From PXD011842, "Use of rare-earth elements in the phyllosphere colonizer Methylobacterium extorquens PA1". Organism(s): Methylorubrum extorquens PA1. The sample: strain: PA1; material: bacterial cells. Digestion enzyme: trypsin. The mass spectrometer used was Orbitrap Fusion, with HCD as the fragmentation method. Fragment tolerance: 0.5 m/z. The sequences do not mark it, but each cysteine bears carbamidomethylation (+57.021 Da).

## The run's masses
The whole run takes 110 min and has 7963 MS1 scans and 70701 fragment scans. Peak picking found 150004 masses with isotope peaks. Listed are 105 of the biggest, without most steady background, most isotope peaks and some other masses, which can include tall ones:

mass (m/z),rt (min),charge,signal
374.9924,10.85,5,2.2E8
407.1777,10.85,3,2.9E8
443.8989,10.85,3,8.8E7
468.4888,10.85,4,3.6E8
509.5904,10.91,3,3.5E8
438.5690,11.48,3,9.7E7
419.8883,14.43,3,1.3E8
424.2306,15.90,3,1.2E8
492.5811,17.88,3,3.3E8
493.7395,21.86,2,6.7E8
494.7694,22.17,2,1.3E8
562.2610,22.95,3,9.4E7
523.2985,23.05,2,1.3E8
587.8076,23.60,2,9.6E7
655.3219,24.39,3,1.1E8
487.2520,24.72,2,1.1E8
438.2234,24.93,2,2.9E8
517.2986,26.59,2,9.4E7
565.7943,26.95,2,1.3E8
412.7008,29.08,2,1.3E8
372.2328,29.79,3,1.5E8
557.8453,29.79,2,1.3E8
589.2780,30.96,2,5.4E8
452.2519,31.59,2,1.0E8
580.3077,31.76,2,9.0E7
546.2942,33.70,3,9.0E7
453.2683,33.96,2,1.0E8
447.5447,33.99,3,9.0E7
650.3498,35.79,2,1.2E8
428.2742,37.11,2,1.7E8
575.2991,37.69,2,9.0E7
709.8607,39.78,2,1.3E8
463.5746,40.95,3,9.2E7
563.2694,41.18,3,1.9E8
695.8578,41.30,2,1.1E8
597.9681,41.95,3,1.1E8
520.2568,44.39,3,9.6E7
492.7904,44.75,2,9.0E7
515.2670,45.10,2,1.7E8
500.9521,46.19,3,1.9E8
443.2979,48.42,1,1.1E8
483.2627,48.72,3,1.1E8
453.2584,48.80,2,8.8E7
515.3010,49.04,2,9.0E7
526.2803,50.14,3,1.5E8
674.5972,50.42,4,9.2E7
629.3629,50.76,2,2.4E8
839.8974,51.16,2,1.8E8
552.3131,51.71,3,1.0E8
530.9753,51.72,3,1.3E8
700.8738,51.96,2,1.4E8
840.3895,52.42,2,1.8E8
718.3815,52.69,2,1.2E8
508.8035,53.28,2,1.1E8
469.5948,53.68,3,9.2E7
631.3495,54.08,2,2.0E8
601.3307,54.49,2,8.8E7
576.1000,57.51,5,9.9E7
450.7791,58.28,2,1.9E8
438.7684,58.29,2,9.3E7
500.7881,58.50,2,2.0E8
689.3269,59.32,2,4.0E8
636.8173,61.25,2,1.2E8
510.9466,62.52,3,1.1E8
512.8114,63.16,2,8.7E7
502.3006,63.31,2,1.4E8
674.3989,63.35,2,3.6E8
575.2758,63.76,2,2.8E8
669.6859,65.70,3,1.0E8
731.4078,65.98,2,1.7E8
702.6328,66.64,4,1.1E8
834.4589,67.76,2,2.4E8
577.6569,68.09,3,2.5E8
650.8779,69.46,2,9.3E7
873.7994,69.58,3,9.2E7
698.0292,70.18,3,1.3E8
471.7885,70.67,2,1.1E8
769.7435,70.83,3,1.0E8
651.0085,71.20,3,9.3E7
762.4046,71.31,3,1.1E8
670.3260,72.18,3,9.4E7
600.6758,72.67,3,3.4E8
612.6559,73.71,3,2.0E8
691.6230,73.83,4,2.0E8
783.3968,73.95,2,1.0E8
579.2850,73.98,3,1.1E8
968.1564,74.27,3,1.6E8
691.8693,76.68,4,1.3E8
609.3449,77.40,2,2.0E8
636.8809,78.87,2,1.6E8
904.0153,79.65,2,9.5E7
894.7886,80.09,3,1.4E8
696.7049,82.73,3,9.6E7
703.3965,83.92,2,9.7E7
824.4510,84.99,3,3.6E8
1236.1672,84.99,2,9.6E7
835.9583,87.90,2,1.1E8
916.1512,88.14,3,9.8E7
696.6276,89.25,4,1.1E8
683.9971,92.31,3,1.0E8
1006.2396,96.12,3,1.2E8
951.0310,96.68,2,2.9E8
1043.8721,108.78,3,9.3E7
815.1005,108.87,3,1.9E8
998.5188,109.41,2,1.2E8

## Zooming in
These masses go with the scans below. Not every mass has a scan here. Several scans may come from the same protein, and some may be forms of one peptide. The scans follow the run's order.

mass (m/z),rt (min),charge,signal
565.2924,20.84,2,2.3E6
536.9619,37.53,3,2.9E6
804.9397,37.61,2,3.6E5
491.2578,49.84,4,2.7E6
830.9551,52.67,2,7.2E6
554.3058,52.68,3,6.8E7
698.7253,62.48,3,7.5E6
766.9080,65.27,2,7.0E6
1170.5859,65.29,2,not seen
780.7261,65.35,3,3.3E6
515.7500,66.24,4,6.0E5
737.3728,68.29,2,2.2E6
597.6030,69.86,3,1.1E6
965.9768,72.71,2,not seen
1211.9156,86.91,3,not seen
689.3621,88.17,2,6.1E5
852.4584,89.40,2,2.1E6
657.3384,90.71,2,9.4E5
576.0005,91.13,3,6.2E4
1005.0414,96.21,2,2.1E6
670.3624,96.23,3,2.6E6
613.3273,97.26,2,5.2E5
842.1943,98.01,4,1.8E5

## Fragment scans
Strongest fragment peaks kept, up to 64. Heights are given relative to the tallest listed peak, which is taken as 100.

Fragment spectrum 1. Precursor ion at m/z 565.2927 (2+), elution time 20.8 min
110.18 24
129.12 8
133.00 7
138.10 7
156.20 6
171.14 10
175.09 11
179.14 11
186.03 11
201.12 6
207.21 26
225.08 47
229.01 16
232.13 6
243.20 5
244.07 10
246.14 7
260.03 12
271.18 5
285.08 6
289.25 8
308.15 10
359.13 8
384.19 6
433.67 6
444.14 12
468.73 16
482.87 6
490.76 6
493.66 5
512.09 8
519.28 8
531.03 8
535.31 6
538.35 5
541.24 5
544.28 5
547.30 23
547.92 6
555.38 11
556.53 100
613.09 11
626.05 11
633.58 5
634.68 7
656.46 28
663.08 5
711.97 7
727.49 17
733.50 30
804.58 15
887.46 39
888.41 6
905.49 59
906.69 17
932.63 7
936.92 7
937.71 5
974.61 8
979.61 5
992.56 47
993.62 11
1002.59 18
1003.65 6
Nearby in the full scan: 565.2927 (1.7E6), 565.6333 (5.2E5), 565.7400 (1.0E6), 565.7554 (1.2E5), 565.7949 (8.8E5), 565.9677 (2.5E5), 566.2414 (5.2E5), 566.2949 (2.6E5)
Potential peptides: {"HSTATIMNVR": 0.99}
Annotation: y1 at 175.09, b2-H2O at 207.21, b2 at 225.08, b3-H2O at 308.15, y4 at 519.28, parent-H2O²⁺ at 556.53, y6 at 733.50, y7 at 804.58, y8-H2O at 887.46, y8 at 905.49, y9-H2O at 974.61, y9 at 992.56, y9 M+1 at 993.62

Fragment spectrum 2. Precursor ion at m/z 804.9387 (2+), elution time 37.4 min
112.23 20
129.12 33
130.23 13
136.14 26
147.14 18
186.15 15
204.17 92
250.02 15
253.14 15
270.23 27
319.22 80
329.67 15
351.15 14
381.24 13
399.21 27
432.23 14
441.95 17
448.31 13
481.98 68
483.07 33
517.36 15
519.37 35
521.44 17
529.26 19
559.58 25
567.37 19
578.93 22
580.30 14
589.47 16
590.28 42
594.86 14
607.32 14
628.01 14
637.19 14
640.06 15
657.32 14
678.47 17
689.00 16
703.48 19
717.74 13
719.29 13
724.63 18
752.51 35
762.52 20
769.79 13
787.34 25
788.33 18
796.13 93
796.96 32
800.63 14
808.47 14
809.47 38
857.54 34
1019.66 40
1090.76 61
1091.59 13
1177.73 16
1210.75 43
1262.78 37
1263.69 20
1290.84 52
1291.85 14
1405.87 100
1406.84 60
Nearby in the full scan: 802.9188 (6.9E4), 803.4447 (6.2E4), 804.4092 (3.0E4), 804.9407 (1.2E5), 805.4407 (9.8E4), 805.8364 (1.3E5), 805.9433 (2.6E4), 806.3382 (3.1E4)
Potential peptides: {"LREPAGQGPIASIDGK": 0.99}
Annotation: y1-H2O at 129.12, y1 at 147.14, y2-H2O at 186.15, y2 at 204.17, b2 at 270.23, y3 at 319.22, b3-H2O at 381.24, b3 at 399.21, y4 at 432.23, y5 at 519.37, b5 at 567.37, b12²⁺ at 589.47, y6 at 590.28, b6-NH3 at 607.32, y7 at 703.48, b7 at 752.51, parent-H2O²⁺ at 796.13, y8 at 800.63, b8 at 809.47, y9 at 857.54, b10 at 1019.66, b11 at 1090.76, b11 M+1 at 1091.59, b12 at 1177.73, y13 at 1210.75, b13 at 1290.84, b13 M+1 at 1291.85, b14 at 1405.87, b14 M+1 at 1406.84

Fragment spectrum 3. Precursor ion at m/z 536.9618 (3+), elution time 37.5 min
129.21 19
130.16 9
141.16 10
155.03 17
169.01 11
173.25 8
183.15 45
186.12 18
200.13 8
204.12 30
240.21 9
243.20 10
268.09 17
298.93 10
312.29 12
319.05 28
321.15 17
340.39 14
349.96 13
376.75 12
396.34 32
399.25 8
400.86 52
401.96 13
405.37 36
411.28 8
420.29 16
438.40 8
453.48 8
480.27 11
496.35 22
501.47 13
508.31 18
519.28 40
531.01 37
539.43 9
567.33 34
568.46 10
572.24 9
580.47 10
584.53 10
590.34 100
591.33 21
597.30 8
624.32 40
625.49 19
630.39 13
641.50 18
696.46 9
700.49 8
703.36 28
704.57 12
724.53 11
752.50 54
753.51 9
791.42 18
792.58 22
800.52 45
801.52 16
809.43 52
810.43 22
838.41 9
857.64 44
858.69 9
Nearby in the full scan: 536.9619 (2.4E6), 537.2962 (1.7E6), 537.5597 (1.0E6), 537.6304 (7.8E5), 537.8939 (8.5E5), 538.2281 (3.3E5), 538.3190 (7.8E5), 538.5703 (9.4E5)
Same neutral mass as scan 2, in a different charge state and at about the same time. Recurring here: scan 2's b7, b8, y2, y3, y5, y6, y7 and y8.
Potential peptides: {"LREPAGQGPIASIDGK": 0.99}
Annotation: y2-H2O at 186.12, b3²⁺ at 200.13, y2 at 204.12, y3 at 319.05, b7²⁺ at 376.75, b8-H2O²⁺ at 396.34, b3 at 399.25, y8²⁺ at 400.86, b8²⁺ at 405.37, b4 at 496.35, y5 at 519.28, parent-H2O³⁺ at 531.01, b5 at 567.33, b5 M+1 at 568.46, b12-H2O²⁺ at 580.47, y6 at 590.34, y6 M+1 at 591.33, b6 at 624.32, b6 M+1 at 625.49, y7 at 703.36, b7 at 752.50, b7 M+1 at 753.51, b8-H2O at 791.42, y8 at 800.52, y8 M+1 at 801.52, b8 at 809.43, b8 M+1 at 810.43

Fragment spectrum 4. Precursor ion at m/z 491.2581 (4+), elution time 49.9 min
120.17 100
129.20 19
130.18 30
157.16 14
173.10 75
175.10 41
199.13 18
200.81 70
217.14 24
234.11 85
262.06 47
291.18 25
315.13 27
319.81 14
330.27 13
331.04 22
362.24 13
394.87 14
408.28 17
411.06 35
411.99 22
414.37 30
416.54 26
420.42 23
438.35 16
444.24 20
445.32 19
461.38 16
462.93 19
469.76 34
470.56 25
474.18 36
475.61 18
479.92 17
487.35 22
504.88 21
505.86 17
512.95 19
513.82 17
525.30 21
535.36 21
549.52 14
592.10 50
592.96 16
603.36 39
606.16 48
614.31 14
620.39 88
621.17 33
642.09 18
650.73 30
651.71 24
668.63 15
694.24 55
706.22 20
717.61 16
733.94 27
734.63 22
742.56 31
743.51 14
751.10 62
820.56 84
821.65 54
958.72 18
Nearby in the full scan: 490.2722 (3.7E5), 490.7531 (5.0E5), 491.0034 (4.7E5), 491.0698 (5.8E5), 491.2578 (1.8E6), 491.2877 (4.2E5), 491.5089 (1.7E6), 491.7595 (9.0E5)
Potential peptides: {"NFSINFGPQHPAAHGVLR": 0.99}
Annotation: immonium F at 120.17, y1-H2O at 157.16, y1 at 175.10, a2 at 234.11, b2 at 262.06, y5²⁺ at 291.18, b3-H2O at 331.04, y7²⁺ or b6²⁺ at 362.24, y4 at 444.24, y11²⁺ at 592.10, y12²⁺ or b11²⁺ at 620.39, y13²⁺ at 694.24, y14²⁺ at 751.10, y8 at 820.56, y8 M+1 at 821.65

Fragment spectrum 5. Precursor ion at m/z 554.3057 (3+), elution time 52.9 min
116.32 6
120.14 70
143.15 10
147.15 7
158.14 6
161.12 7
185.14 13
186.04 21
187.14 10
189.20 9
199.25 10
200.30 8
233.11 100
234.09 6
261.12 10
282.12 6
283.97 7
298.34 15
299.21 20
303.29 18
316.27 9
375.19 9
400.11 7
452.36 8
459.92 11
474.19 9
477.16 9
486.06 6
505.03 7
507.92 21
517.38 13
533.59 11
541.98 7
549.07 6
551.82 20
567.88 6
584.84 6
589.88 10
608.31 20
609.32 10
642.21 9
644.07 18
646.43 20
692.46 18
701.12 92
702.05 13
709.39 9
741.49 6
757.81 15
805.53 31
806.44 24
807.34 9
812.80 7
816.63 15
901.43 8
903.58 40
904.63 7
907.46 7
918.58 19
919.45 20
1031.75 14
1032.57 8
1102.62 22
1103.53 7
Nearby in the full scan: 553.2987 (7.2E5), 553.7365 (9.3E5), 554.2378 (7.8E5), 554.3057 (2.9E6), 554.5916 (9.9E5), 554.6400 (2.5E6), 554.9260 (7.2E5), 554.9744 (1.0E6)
Potential peptides: {"FINALAQSGIEVDRK": 0.99}
Annotation: immonium F at 120.14, y1 at 147.15, a2 at 233.11, b2 at 261.12, y2 at 303.29, b3 at 375.19, y4 at 517.38, y10²⁺ at 551.82, y11²⁺ at 608.31, y12²⁺ at 644.07, y5 at 646.43, y13²⁺ at 701.12, y14²⁺ or b14²⁺ at 757.81, y7 at 816.63, y8 at 903.58, y8 M+1 at 904.63, y9 at 1031.75, y9 M+1 at 1032.57, y10 at 1102.62, y10 M+1 at 1103.53

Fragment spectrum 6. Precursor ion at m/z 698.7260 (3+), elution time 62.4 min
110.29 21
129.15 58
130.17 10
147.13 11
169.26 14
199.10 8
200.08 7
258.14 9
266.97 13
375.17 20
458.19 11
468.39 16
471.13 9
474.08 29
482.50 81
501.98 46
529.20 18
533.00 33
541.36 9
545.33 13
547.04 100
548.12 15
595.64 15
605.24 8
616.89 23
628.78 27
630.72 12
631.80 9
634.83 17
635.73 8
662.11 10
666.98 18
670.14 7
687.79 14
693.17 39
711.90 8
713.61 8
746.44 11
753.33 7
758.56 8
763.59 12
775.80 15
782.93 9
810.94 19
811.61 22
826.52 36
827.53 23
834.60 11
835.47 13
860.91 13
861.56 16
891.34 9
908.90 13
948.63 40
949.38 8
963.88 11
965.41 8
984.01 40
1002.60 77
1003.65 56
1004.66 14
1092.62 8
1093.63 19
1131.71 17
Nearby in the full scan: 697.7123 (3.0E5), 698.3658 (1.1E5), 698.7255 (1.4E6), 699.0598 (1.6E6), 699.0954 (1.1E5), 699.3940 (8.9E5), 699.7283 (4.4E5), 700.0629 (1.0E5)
Potential peptides: {"KALSELAIHEPAAFAAVVEK": 0.99}
Annotation: immonium H at 110.29, y1-H2O at 129.15, y1 at 147.13, y2-H2O at 258.14, y3 at 375.17, y4 at 474.08, b9²⁺ at 482.50, y10²⁺ at 501.98, b5 at 529.20, y5 at 545.33, b10²⁺ at 547.04, b11²⁺ at 595.64, b12²⁺ at 630.72, y12²⁺ at 634.83, y7-NH3 at 746.44, y7 at 763.59, b15²⁺ at 775.80, b16²⁺ at 810.94, b8 at 826.52, b8 M+1 at 827.53, y8 at 834.60, b17²⁺ at 860.91, y17²⁺ at 891.34, b19-H2O²⁺ at 965.41, y19²⁺ at 984.01, y10 at 1002.60, y10 M+1 at 1003.65, b10 at 1092.62, y11 at 1131.71

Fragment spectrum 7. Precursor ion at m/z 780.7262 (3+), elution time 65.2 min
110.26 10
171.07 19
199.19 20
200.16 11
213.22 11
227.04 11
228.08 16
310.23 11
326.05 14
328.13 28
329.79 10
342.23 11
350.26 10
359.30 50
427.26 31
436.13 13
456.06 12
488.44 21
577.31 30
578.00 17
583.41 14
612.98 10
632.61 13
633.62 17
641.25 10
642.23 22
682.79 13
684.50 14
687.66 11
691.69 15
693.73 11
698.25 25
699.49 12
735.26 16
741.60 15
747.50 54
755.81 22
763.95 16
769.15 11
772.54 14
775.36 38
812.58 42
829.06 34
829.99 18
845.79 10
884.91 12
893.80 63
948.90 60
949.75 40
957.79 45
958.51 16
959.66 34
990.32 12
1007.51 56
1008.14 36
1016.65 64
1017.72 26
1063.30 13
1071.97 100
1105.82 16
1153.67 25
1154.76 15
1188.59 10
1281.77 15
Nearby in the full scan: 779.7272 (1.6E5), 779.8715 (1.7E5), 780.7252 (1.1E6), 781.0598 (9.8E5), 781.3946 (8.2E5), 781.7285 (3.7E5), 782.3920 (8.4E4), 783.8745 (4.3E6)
Potential peptides: {"TPEVQEVYLQHGFGGPLEPSR": 0.99}
Annotation: immonium H at 110.26, b2 at 199.19, b3-H2O at 310.23, b3 at 328.13, y3-NH3 at 342.23, y3 at 359.30, b4 at 427.26, y4 at 488.44, y11²⁺ at 577.31, y5-H2O at 583.41, y12²⁺ at 641.25, b6 at 684.50, b12²⁺ at 691.69, y13²⁺ or y6 at 698.25, y20³⁺ at 747.50, y8 at 812.58, y15²⁺ at 829.06, y16²⁺ at 893.80, y17²⁺ at 957.79, y9 at 959.66, y18²⁺ at 1007.51, y10 at 1016.65, y10 M+1 at 1017.72, y19²⁺ at 1071.97, y11 at 1153.67, y11 M+1 at 1154.76, y12 at 1281.77

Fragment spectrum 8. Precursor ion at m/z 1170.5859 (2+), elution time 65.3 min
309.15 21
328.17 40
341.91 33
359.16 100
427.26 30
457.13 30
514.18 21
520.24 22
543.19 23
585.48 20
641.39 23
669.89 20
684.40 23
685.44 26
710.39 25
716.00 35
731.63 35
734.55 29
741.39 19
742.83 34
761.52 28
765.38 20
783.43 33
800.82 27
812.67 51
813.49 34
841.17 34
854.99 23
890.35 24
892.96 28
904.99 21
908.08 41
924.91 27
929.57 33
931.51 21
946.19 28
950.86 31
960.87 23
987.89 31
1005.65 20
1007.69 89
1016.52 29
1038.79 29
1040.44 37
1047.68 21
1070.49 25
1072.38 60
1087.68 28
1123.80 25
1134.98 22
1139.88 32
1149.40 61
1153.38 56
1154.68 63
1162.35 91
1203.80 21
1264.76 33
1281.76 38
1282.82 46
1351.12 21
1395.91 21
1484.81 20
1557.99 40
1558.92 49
The same neutral mass as scan 7, in a different charge state and at about the same time. Recurring here: scan 7's b4, b6, y3, y8, y10, y11, y12 and y12²⁺.
Potential peptides: {"TPEVQEVYLQHGFGGPLEPSR": 0.99}
Annotation: b3 at 328.17, y3 at 359.16, b4 at 427.26, y12²⁺ at 641.39, b6 at 684.40, b7-H2O at 765.38, b7 at 783.43, y8 at 812.67, y8 M+1 at 813.49, y10 at 1016.52, y11 at 1153.38, y12 at 1281.76, y14 at 1557.99, y14 M+1 at 1558.92

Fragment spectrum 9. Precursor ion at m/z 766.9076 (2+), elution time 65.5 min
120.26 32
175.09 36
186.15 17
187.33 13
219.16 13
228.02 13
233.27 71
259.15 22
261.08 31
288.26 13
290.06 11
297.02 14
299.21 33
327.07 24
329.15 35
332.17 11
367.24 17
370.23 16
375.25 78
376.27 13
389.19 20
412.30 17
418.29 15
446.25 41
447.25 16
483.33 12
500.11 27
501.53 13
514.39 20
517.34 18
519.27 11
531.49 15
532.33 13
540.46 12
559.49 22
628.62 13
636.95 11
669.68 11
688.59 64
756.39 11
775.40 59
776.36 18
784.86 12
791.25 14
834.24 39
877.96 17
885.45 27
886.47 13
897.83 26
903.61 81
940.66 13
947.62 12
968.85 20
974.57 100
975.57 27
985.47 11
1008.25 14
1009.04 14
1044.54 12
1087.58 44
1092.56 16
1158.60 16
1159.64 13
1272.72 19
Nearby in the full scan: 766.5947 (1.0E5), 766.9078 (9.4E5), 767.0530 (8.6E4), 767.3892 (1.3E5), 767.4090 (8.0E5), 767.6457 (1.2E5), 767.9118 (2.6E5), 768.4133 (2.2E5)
Compared with scan 5, this peptide measures about 128.09 Da lighter. Recurring here: scan 5's b2 and b3. Shifted by that mass: that scan's y2 to 175.09 (y1 here), y4 to 389.19 (y3 here), y7 to 688.59 (y6 here), y8 to 775.40 (y7 here), y9 to 903.61 (y8 here).
Potential peptides: {"FINALAQSGIEVDR": 0.99}
Annotation: y1 at 175.09, a2 at 233.27, b2 at 261.08, y2 at 290.06, b3 at 375.25, b3 M+1 at 376.27, y3 at 389.19, a4 at 418.29, b4 at 446.25, b4 M+1 at 447.25, a5 at 531.49, b5 at 559.49, y12²⁺ at 636.95, y6 at 688.59, y7 at 775.40, y7 M+1 at 776.36, b9-NH3 or y8-H2O at 885.45, y8 at 903.61, y9 at 974.57, y9 M+1 at 975.57, y10 at 1087.58, y11 at 1158.60, y11 M+1 at 1159.64, y12 at 1272.72

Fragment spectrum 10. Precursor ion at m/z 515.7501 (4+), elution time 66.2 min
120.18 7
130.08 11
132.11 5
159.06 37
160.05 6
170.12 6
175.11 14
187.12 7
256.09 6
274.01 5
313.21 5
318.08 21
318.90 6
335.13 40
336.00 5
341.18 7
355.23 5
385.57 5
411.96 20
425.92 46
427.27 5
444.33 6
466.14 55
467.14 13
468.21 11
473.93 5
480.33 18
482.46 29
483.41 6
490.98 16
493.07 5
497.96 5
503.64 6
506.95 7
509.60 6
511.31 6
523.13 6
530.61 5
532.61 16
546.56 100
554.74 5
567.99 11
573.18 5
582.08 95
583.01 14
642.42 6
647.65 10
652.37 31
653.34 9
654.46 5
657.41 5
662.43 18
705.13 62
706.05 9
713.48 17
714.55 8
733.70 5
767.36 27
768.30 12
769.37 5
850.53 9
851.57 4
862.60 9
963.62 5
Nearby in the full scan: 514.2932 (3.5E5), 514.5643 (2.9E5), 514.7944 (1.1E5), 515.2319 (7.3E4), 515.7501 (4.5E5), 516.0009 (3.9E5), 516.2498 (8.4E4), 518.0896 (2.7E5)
Potential peptides: {"IRAPGFAHLQAMDWMCR": 0.99}
Annotation: immonium F at 120.18, immonium W at 159.06, y1 at 175.11, a3 at 313.21, y2 at 335.13, b3 at 341.18, b8²⁺ at 425.92, y3 at 466.14, y3 M+1 at 467.14, b9²⁺ at 482.46, b14³⁺ at 532.61, b10²⁺ at 546.56, b11²⁺ at 582.08, b6 at 642.42, b12²⁺ at 647.65, y4 at 652.37, y4 M+1 at 653.34, b13²⁺ at 705.13, b7 at 713.48, b7 M+1 at 714.55, y5 at 767.36, y5 M+1 at 768.30, b8 at 850.53, b8 M+1 at 851.57, b9 at 963.62

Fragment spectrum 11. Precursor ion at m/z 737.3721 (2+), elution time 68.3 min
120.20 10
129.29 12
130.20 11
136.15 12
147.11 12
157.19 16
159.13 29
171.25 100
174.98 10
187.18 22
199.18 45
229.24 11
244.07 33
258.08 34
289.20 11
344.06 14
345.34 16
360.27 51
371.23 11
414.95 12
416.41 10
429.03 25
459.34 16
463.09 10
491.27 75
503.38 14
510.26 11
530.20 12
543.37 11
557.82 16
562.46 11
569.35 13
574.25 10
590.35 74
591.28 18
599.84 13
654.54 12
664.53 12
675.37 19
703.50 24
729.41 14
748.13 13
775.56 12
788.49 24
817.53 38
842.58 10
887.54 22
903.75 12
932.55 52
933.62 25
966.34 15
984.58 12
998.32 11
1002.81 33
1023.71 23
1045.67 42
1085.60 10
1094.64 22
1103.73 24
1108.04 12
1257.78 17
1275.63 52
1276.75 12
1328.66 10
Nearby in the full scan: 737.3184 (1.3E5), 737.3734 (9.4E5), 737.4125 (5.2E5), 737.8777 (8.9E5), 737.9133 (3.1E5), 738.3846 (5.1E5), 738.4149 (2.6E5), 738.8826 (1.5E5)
Potential peptides: {"VVDDLDNLVMANR": 0.99}
Annotation: y1-H2O at 157.19, a2 at 171.25, b2 at 199.18, y2 at 289.20, y3 at 360.27, y4 at 491.27, y5 at 590.35, y5 M+1 at 591.28, y6 at 703.50, y7 at 817.53, y8 at 932.55, y8 M+1 at 933.62, y9 at 1045.67, y11 at 1275.63, y11 M+1 at 1276.75

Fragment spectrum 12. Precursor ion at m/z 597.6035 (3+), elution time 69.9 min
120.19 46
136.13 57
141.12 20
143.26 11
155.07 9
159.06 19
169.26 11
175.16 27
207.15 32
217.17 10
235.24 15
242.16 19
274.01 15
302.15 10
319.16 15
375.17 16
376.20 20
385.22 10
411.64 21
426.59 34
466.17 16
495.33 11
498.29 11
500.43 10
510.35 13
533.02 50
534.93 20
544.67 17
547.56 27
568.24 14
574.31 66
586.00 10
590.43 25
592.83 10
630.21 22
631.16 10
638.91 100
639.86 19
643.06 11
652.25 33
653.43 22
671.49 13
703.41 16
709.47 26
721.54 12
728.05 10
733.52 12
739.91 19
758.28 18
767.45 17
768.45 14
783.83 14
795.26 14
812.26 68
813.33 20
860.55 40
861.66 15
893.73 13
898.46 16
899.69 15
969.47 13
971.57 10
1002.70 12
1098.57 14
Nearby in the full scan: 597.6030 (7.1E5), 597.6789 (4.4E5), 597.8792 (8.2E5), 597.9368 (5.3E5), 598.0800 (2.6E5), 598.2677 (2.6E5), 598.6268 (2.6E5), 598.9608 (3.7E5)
Relative to scan 10, the neutral mass is about 269.18 Da lighter. The peaks in common include scan 10's y1, y3, y4 and y5. Shifted by that mass, divided by the ion's charge: that scan's b10²⁺ to 411.64 (b8²⁺ here).
Potential peptides: {"APGFAHLQAMDWMCR": 0.99}
Annotation: immonium F at 120.19, a2 at 141.12, immonium W at 159.06, b2 at 169.26, y1 at 175.16, b8²⁺ at 411.64, y3 at 466.17, y14³⁺ at 574.31, y4 at 652.25, y5 at 767.45, y12²⁺ at 783.83, y13²⁺ at 812.26, y14²⁺ at 860.55, y6 at 898.46, y7 at 969.47

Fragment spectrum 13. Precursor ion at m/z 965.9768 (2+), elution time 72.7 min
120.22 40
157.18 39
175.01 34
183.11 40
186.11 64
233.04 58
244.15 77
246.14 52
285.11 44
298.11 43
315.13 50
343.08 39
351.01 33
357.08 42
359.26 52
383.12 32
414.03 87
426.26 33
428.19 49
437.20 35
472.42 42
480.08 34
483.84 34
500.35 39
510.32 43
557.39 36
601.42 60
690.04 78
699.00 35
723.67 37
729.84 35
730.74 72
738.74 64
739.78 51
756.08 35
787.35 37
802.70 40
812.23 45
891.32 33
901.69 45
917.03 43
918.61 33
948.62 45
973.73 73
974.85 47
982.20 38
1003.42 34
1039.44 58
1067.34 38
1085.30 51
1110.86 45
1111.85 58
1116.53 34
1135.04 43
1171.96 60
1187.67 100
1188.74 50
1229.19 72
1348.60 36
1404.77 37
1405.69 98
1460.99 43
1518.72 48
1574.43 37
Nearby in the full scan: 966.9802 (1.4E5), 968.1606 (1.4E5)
Potential peptides: {"VANELGCTNGWQEIIAR": 0.90}
Annotation: y1 at 175.01, y2 at 246.14, b3 at 285.11, y3 at 359.26, y4 at 472.42, y5 at 601.42, y10 at 1187.67, y10 M+1 at 1188.74, y12 at 1404.77

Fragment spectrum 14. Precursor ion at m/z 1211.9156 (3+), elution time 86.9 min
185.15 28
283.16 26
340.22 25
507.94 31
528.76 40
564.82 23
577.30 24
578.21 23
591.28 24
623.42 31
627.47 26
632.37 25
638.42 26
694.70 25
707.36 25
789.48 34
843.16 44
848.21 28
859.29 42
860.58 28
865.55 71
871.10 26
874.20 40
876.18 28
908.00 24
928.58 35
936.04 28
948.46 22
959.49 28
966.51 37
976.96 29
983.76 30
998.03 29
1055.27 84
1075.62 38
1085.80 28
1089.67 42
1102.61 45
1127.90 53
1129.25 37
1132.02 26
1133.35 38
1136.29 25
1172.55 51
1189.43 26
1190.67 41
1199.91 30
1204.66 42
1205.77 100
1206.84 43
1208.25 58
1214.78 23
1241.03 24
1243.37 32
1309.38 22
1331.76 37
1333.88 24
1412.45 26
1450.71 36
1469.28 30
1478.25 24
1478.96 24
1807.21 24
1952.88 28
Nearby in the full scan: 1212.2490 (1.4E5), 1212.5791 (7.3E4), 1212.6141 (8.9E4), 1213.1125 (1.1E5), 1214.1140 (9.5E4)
Potential peptides: no confident match

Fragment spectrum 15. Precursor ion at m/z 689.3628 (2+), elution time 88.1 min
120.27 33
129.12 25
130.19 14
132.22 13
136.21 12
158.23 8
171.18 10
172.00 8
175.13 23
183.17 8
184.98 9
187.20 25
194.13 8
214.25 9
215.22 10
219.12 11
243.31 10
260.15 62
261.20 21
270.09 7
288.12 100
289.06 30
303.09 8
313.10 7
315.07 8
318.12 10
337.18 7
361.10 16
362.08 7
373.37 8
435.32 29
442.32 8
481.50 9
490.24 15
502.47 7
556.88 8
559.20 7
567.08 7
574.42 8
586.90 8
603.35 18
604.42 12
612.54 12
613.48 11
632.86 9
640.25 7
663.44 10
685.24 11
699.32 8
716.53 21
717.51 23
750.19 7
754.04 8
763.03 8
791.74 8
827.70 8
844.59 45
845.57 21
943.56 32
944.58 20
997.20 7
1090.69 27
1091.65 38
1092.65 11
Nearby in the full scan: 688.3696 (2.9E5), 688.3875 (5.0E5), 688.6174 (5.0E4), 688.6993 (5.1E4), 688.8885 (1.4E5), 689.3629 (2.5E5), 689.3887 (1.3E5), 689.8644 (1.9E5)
Potential peptides: {"TWFVQILEGER": 0.99}
Annotation: immonium F at 120.27, y1 at 175.13, a2 at 260.15, b2-H2O at 270.09, b2 at 288.12, y3 at 361.10, b3 at 435.32, y4 at 490.24, y5 at 603.35, y6-NH3 at 699.32, y6 at 716.53, y7 at 844.59, y7 M+1 at 845.57, y8 at 943.56, y8 M+1 at 944.58, y9 at 1090.69

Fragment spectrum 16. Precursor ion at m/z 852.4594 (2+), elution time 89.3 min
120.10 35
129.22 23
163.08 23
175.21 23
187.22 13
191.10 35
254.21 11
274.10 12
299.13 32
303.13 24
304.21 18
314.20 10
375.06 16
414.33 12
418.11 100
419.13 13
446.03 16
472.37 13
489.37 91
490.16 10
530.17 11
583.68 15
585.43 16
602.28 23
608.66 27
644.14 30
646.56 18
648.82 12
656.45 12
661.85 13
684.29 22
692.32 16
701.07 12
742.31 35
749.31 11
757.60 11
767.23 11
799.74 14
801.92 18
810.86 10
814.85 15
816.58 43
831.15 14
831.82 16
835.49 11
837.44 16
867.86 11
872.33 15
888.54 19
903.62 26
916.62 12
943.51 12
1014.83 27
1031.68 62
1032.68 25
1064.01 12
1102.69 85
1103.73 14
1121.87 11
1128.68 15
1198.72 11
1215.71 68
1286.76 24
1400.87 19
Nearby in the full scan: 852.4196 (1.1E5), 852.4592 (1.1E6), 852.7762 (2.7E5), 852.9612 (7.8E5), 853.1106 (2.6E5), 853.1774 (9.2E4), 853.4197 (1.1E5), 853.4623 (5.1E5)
Against scan 5, the neutral mass is about 43.01 Da heavier. Recurring here: that scan's y5, y7, y8, y9, y10, y11²⁺, y12²⁺ and y13²⁺. Shifted by that mass: that scan's b2 to 304.21.
Potential peptides: {"[+43.0058]-FINALAQSGIEVDRK": 0.80}
Annotation: immonium F at 120.10, y1-H2O at 129.22, a1 at 163.08, b1 at 191.10, b2 at 304.21, b3 or y3 at 418.11, b4-NH3 at 472.37, b4 at 489.37, b5-NH3 at 585.43, b5 at 602.28, y11²⁺ at 608.66, y12²⁺ at 644.14, y5 at 646.56, b6-NH3 at 656.45, y13²⁺ at 701.07, y14²⁺ at 757.60, y7 at 816.58, b8 at 888.54, y8 at 903.62, y9 at 1031.68, y9 M+1 at 1032.68, y10 at 1102.69, y10 M+1 at 1103.73, y11-NH3 at 1198.72, y11 at 1215.71, y12 or b12 at 1286.76, y13 at 1400.87

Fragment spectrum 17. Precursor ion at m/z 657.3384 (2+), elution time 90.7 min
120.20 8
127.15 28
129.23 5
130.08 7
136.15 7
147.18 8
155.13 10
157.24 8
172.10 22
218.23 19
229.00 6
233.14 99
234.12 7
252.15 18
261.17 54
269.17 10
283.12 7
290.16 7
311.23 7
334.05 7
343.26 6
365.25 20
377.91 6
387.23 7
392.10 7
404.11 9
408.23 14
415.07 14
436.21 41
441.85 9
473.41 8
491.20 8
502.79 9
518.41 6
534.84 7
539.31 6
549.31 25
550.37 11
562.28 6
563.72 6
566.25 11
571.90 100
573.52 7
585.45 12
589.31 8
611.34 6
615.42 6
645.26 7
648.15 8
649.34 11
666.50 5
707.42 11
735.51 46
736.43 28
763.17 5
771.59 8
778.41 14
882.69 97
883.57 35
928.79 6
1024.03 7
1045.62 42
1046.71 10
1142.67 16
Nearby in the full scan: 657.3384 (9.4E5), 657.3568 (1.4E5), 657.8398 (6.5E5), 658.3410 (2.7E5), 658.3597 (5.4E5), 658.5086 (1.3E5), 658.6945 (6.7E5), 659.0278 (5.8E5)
Potential peptides: {"GNPYFWLAFAK": 0.99}
Annotation: immonium F at 120.20, y1-H2O at 129.23, y1-NH3 at 130.08, immonium Y at 136.15, y1 at 147.18, b2-NH3 at 155.13, b2 at 172.10, y2 at 218.23, b3-NH3 at 252.15, b3 at 269.17, y3 at 365.25, y4 at 436.21, y7²⁺ at 441.85, y5 at 549.31, y5 M+1 at 550.37, b5-NH3 at 562.28, y9²⁺ at 571.90, y6 at 735.51, y6 M+1 at 736.43, y7 at 882.69, y7 M+1 at 883.57, y8 at 1045.62, y8 M+1 at 1046.71, y9 at 1142.67

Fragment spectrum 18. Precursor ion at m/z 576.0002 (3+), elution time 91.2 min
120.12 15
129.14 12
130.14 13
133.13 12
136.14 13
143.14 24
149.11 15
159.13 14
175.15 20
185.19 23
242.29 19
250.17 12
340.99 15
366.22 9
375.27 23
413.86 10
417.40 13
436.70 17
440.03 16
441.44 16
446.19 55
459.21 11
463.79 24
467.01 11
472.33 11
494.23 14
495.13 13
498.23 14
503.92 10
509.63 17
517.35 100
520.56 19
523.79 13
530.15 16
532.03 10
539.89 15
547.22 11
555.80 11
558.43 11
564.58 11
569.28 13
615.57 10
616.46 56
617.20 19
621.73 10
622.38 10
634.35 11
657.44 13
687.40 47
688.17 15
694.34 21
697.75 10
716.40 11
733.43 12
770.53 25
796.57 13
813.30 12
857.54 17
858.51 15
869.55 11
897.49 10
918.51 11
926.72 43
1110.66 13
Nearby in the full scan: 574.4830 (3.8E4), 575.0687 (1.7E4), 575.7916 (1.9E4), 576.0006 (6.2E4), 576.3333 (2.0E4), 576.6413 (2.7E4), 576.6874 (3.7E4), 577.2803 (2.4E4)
Potential peptides: {"LAASNAELVGLAVAAVTR": 0.99}
Annotation: y1 at 175.15, b2 at 185.19, y3 at 375.27, y4 at 446.19, b10²⁺ at 463.79, y5 at 517.35, b11²⁺ at 520.56, b12²⁺ at 555.80, y6 at 616.46, b7 at 657.44, y7 at 687.40, b8 at 770.53, y9 at 857.54, b9 at 869.55, b10 at 926.72, b12 at 1110.66

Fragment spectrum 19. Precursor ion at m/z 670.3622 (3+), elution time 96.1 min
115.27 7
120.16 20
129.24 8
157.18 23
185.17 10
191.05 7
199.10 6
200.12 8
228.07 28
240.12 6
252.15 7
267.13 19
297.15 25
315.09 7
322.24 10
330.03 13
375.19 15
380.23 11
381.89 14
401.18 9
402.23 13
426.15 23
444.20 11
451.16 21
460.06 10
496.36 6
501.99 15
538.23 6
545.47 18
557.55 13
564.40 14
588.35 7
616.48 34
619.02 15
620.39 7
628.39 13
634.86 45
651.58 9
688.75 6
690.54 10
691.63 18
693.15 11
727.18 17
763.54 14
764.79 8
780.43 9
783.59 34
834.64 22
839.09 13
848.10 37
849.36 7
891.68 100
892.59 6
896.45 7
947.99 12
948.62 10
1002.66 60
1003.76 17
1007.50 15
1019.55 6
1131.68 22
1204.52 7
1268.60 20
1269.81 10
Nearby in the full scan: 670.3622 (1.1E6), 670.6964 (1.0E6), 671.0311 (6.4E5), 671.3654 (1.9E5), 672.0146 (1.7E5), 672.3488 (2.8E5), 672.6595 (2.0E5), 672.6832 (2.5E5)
Relative to scan 6, this peptide measures about 85.09 Da lighter. Shared peaks include scan 6's y5, y7, y8, y10, y10²⁺, y11, y12²⁺ and y17²⁺. Shifted by that mass, divided by the ion's charge: scan 6's b5 to 444.20 (b4 here), b10 to 1007.50 (b9 here), b12²⁺ to 588.35 (b11²⁺ here).
Potential peptides: {"[+43.0058]-ALSELAIHEPAAFAAVVEK": 0.85}
Annotation: b1 at 115.27, immonium F at 120.16, y1-H2O at 129.24, a2 at 200.12, b2 at 228.07, b3-H2O at 297.15, b3 at 315.09, y3 at 375.19, b4-H2O at 426.15, b4 at 444.20, y10²⁺ at 501.99, y5 at 545.47, b5 or y11-H2O²⁺ at 557.55, b11²⁺ at 588.35, y6 at 616.48, b6 at 628.39, y12²⁺ at 634.86, y13²⁺ at 691.63, y14²⁺ at 727.18, y7 at 763.54, y15²⁺ at 783.59, y8 at 834.64, y16-H2O²⁺ at 839.09, y16²⁺ at 848.10, y17²⁺ at 891.68, y18²⁺ at 947.99, y10 at 1002.66, y10 M+1 at 1003.76, b9 at 1007.50, y11 at 1131.68, y12 at 1268.60

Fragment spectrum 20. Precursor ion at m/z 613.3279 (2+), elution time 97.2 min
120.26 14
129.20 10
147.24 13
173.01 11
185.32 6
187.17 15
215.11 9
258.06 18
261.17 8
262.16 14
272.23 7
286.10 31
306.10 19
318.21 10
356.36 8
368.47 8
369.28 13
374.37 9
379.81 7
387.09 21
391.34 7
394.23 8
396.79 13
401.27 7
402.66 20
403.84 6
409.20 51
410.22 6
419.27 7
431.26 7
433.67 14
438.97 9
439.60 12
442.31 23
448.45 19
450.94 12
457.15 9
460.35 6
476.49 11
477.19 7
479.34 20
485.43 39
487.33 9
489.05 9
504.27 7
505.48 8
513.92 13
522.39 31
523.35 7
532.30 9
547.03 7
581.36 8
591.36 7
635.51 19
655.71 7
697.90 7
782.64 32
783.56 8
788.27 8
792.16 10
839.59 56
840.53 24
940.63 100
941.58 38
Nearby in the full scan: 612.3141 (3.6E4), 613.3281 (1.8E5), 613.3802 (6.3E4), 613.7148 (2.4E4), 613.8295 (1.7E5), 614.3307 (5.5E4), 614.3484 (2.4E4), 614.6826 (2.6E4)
Potential peptides: {"DGITGFLIFDK": 0.99}
Annotation: immonium F at 120.26, y1-H2O at 129.20, y1 at 147.24, b2 at 173.01, a3 at 258.06, y2 at 262.16, b3 at 286.10, y5²⁺ at 318.21, b4-H2O at 369.28, b4 at 387.09, y3-H2O at 391.34, y3 at 409.20, y3 M+1 at 410.22, y4-H2O at 504.27, y4-NH3 at 505.48, y4 at 522.39, y4 M+1 at 523.35, b6 at 591.36, y5 at 635.51, y6 at 782.64, y6 M+1 at 783.56, y7 at 839.59, y7 M+1 at 840.53, y8 at 940.63, y8 M+1 at 941.58

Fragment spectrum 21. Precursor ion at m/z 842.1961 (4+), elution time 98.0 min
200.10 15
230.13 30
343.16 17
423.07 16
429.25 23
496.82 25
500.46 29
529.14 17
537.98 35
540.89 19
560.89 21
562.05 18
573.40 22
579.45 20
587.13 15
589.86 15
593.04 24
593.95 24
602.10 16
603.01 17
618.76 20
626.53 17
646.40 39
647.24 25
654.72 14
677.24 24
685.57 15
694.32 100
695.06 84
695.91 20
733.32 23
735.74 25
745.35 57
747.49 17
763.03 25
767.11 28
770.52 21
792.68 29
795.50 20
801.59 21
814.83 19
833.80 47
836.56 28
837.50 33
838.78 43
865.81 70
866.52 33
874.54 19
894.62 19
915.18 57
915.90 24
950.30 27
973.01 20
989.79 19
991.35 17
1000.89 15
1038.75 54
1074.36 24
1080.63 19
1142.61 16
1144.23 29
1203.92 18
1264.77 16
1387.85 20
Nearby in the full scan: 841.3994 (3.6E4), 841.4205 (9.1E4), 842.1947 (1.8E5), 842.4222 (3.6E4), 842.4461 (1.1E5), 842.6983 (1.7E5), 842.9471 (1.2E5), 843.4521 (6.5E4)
Potential peptides: {"LLSHLLNVTTQAMDVGALTPPLWGFEEREK": 0.99}
Annotation: y8²⁺ at 540.89, b12²⁺ at 646.40, b6 at 677.24, y11²⁺ at 694.32, y12²⁺ at 745.35, y13²⁺ at 801.59, y6 at 837.50, y15²⁺ at 865.81, y7 at 894.62, y16²⁺ at 915.18, b20²⁺ at 1038.75, y8 at 1080.63, y11 at 1387.85

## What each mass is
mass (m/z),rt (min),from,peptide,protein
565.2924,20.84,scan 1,HSTATIMNVR,BLUF domain-containing protein (A0AAX3WHP2)
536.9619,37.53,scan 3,LREPAGQGPIASIDGK,nuoD
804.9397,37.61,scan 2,LREPAGQGPIASIDGK,nuoD
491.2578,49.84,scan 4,NFSINFGPQHPAAHGVLR,nuoD
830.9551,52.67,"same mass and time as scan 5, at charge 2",FINALAQSGIEVDRK,rplT
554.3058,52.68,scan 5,FINALAQSGIEVDRK,rplT
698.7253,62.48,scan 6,KALSELAIHEPAAFAAVVEK,rplT
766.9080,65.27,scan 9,FINALAQSGIEVDR,rplT
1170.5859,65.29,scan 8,TPEVQEVYLQHGFGGPLEPSR,BLUF domain-containing protein (A0AAX3WHP2)
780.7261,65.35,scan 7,TPEVQEVYLQHGFGGPLEPSR,BLUF domain-containing protein (A0AAX3WHP2)
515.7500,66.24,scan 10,IRAPGFAHLQAMDWMCR,nuoD
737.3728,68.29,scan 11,VVDDLDNLVMANR,nuoD
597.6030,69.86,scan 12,APGFAHLQAMDWMCR,nuoD
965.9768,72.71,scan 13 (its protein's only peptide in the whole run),VANELGCTNGWQEIIAR,Uncharacterized protein (A0A1S1NZ44) (rests on one peptide)
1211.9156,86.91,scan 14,unlabelled,-
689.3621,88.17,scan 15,TWFVQILEGER,BLUF domain-containing protein (A0AAX3WHP2)
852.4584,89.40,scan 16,[+43.0058]-FINALAQSGIEVDRK (uncertain),"rplT, if the peptide is right"
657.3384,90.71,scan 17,GNPYFWLAFAK,surE
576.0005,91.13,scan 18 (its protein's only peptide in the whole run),LAASNAELVGLAVAAVTR,3-keto-5-aminohexanoate cleavage protein (A0A2N9AVC9) (rests on one peptide)
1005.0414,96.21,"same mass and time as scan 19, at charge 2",[+43.0058]-ALSELAIHEPAAFAAVVEK,rplT
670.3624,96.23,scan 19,[+43.0058]-ALSELAIHEPAAFAAVVEK,rplT
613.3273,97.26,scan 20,DGITGFLIFDK,BLUF domain-containing protein (A0AAX3WHP2)
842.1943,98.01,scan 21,LLSHLLNVTTQAMDVGALTPPLWGFEEREK,nuoD

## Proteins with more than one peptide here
- Scans 1, 7, 8, 15 and 20: 4 peptides of BLUF domain-containing protein (KEC54_00355, A0AAX3WHP2, Methylorubrum extorquens). These scans cover residues 38-59, 75-84 and 102-122 of its 150 residues.
- Scans 2, 3, 4, 10, 11, 12 and 21: 6 peptides of NADH-quinone oxidoreductase subunit D (nuoD, A9W1N0, Methylorubrum extorquens). These scans cover residues 8-25, 109-138, 183-195, 280-295 and 357-373 of its 396 residues.
- Scans 5, 6, 9 and 19: 4 peptides of Large ribosomal subunit protein bL20 (rplT, A9W371, Methylorubrum extorquens). These scans cover residues 79-112 of its 121 residues. Scan 16 may belong here too.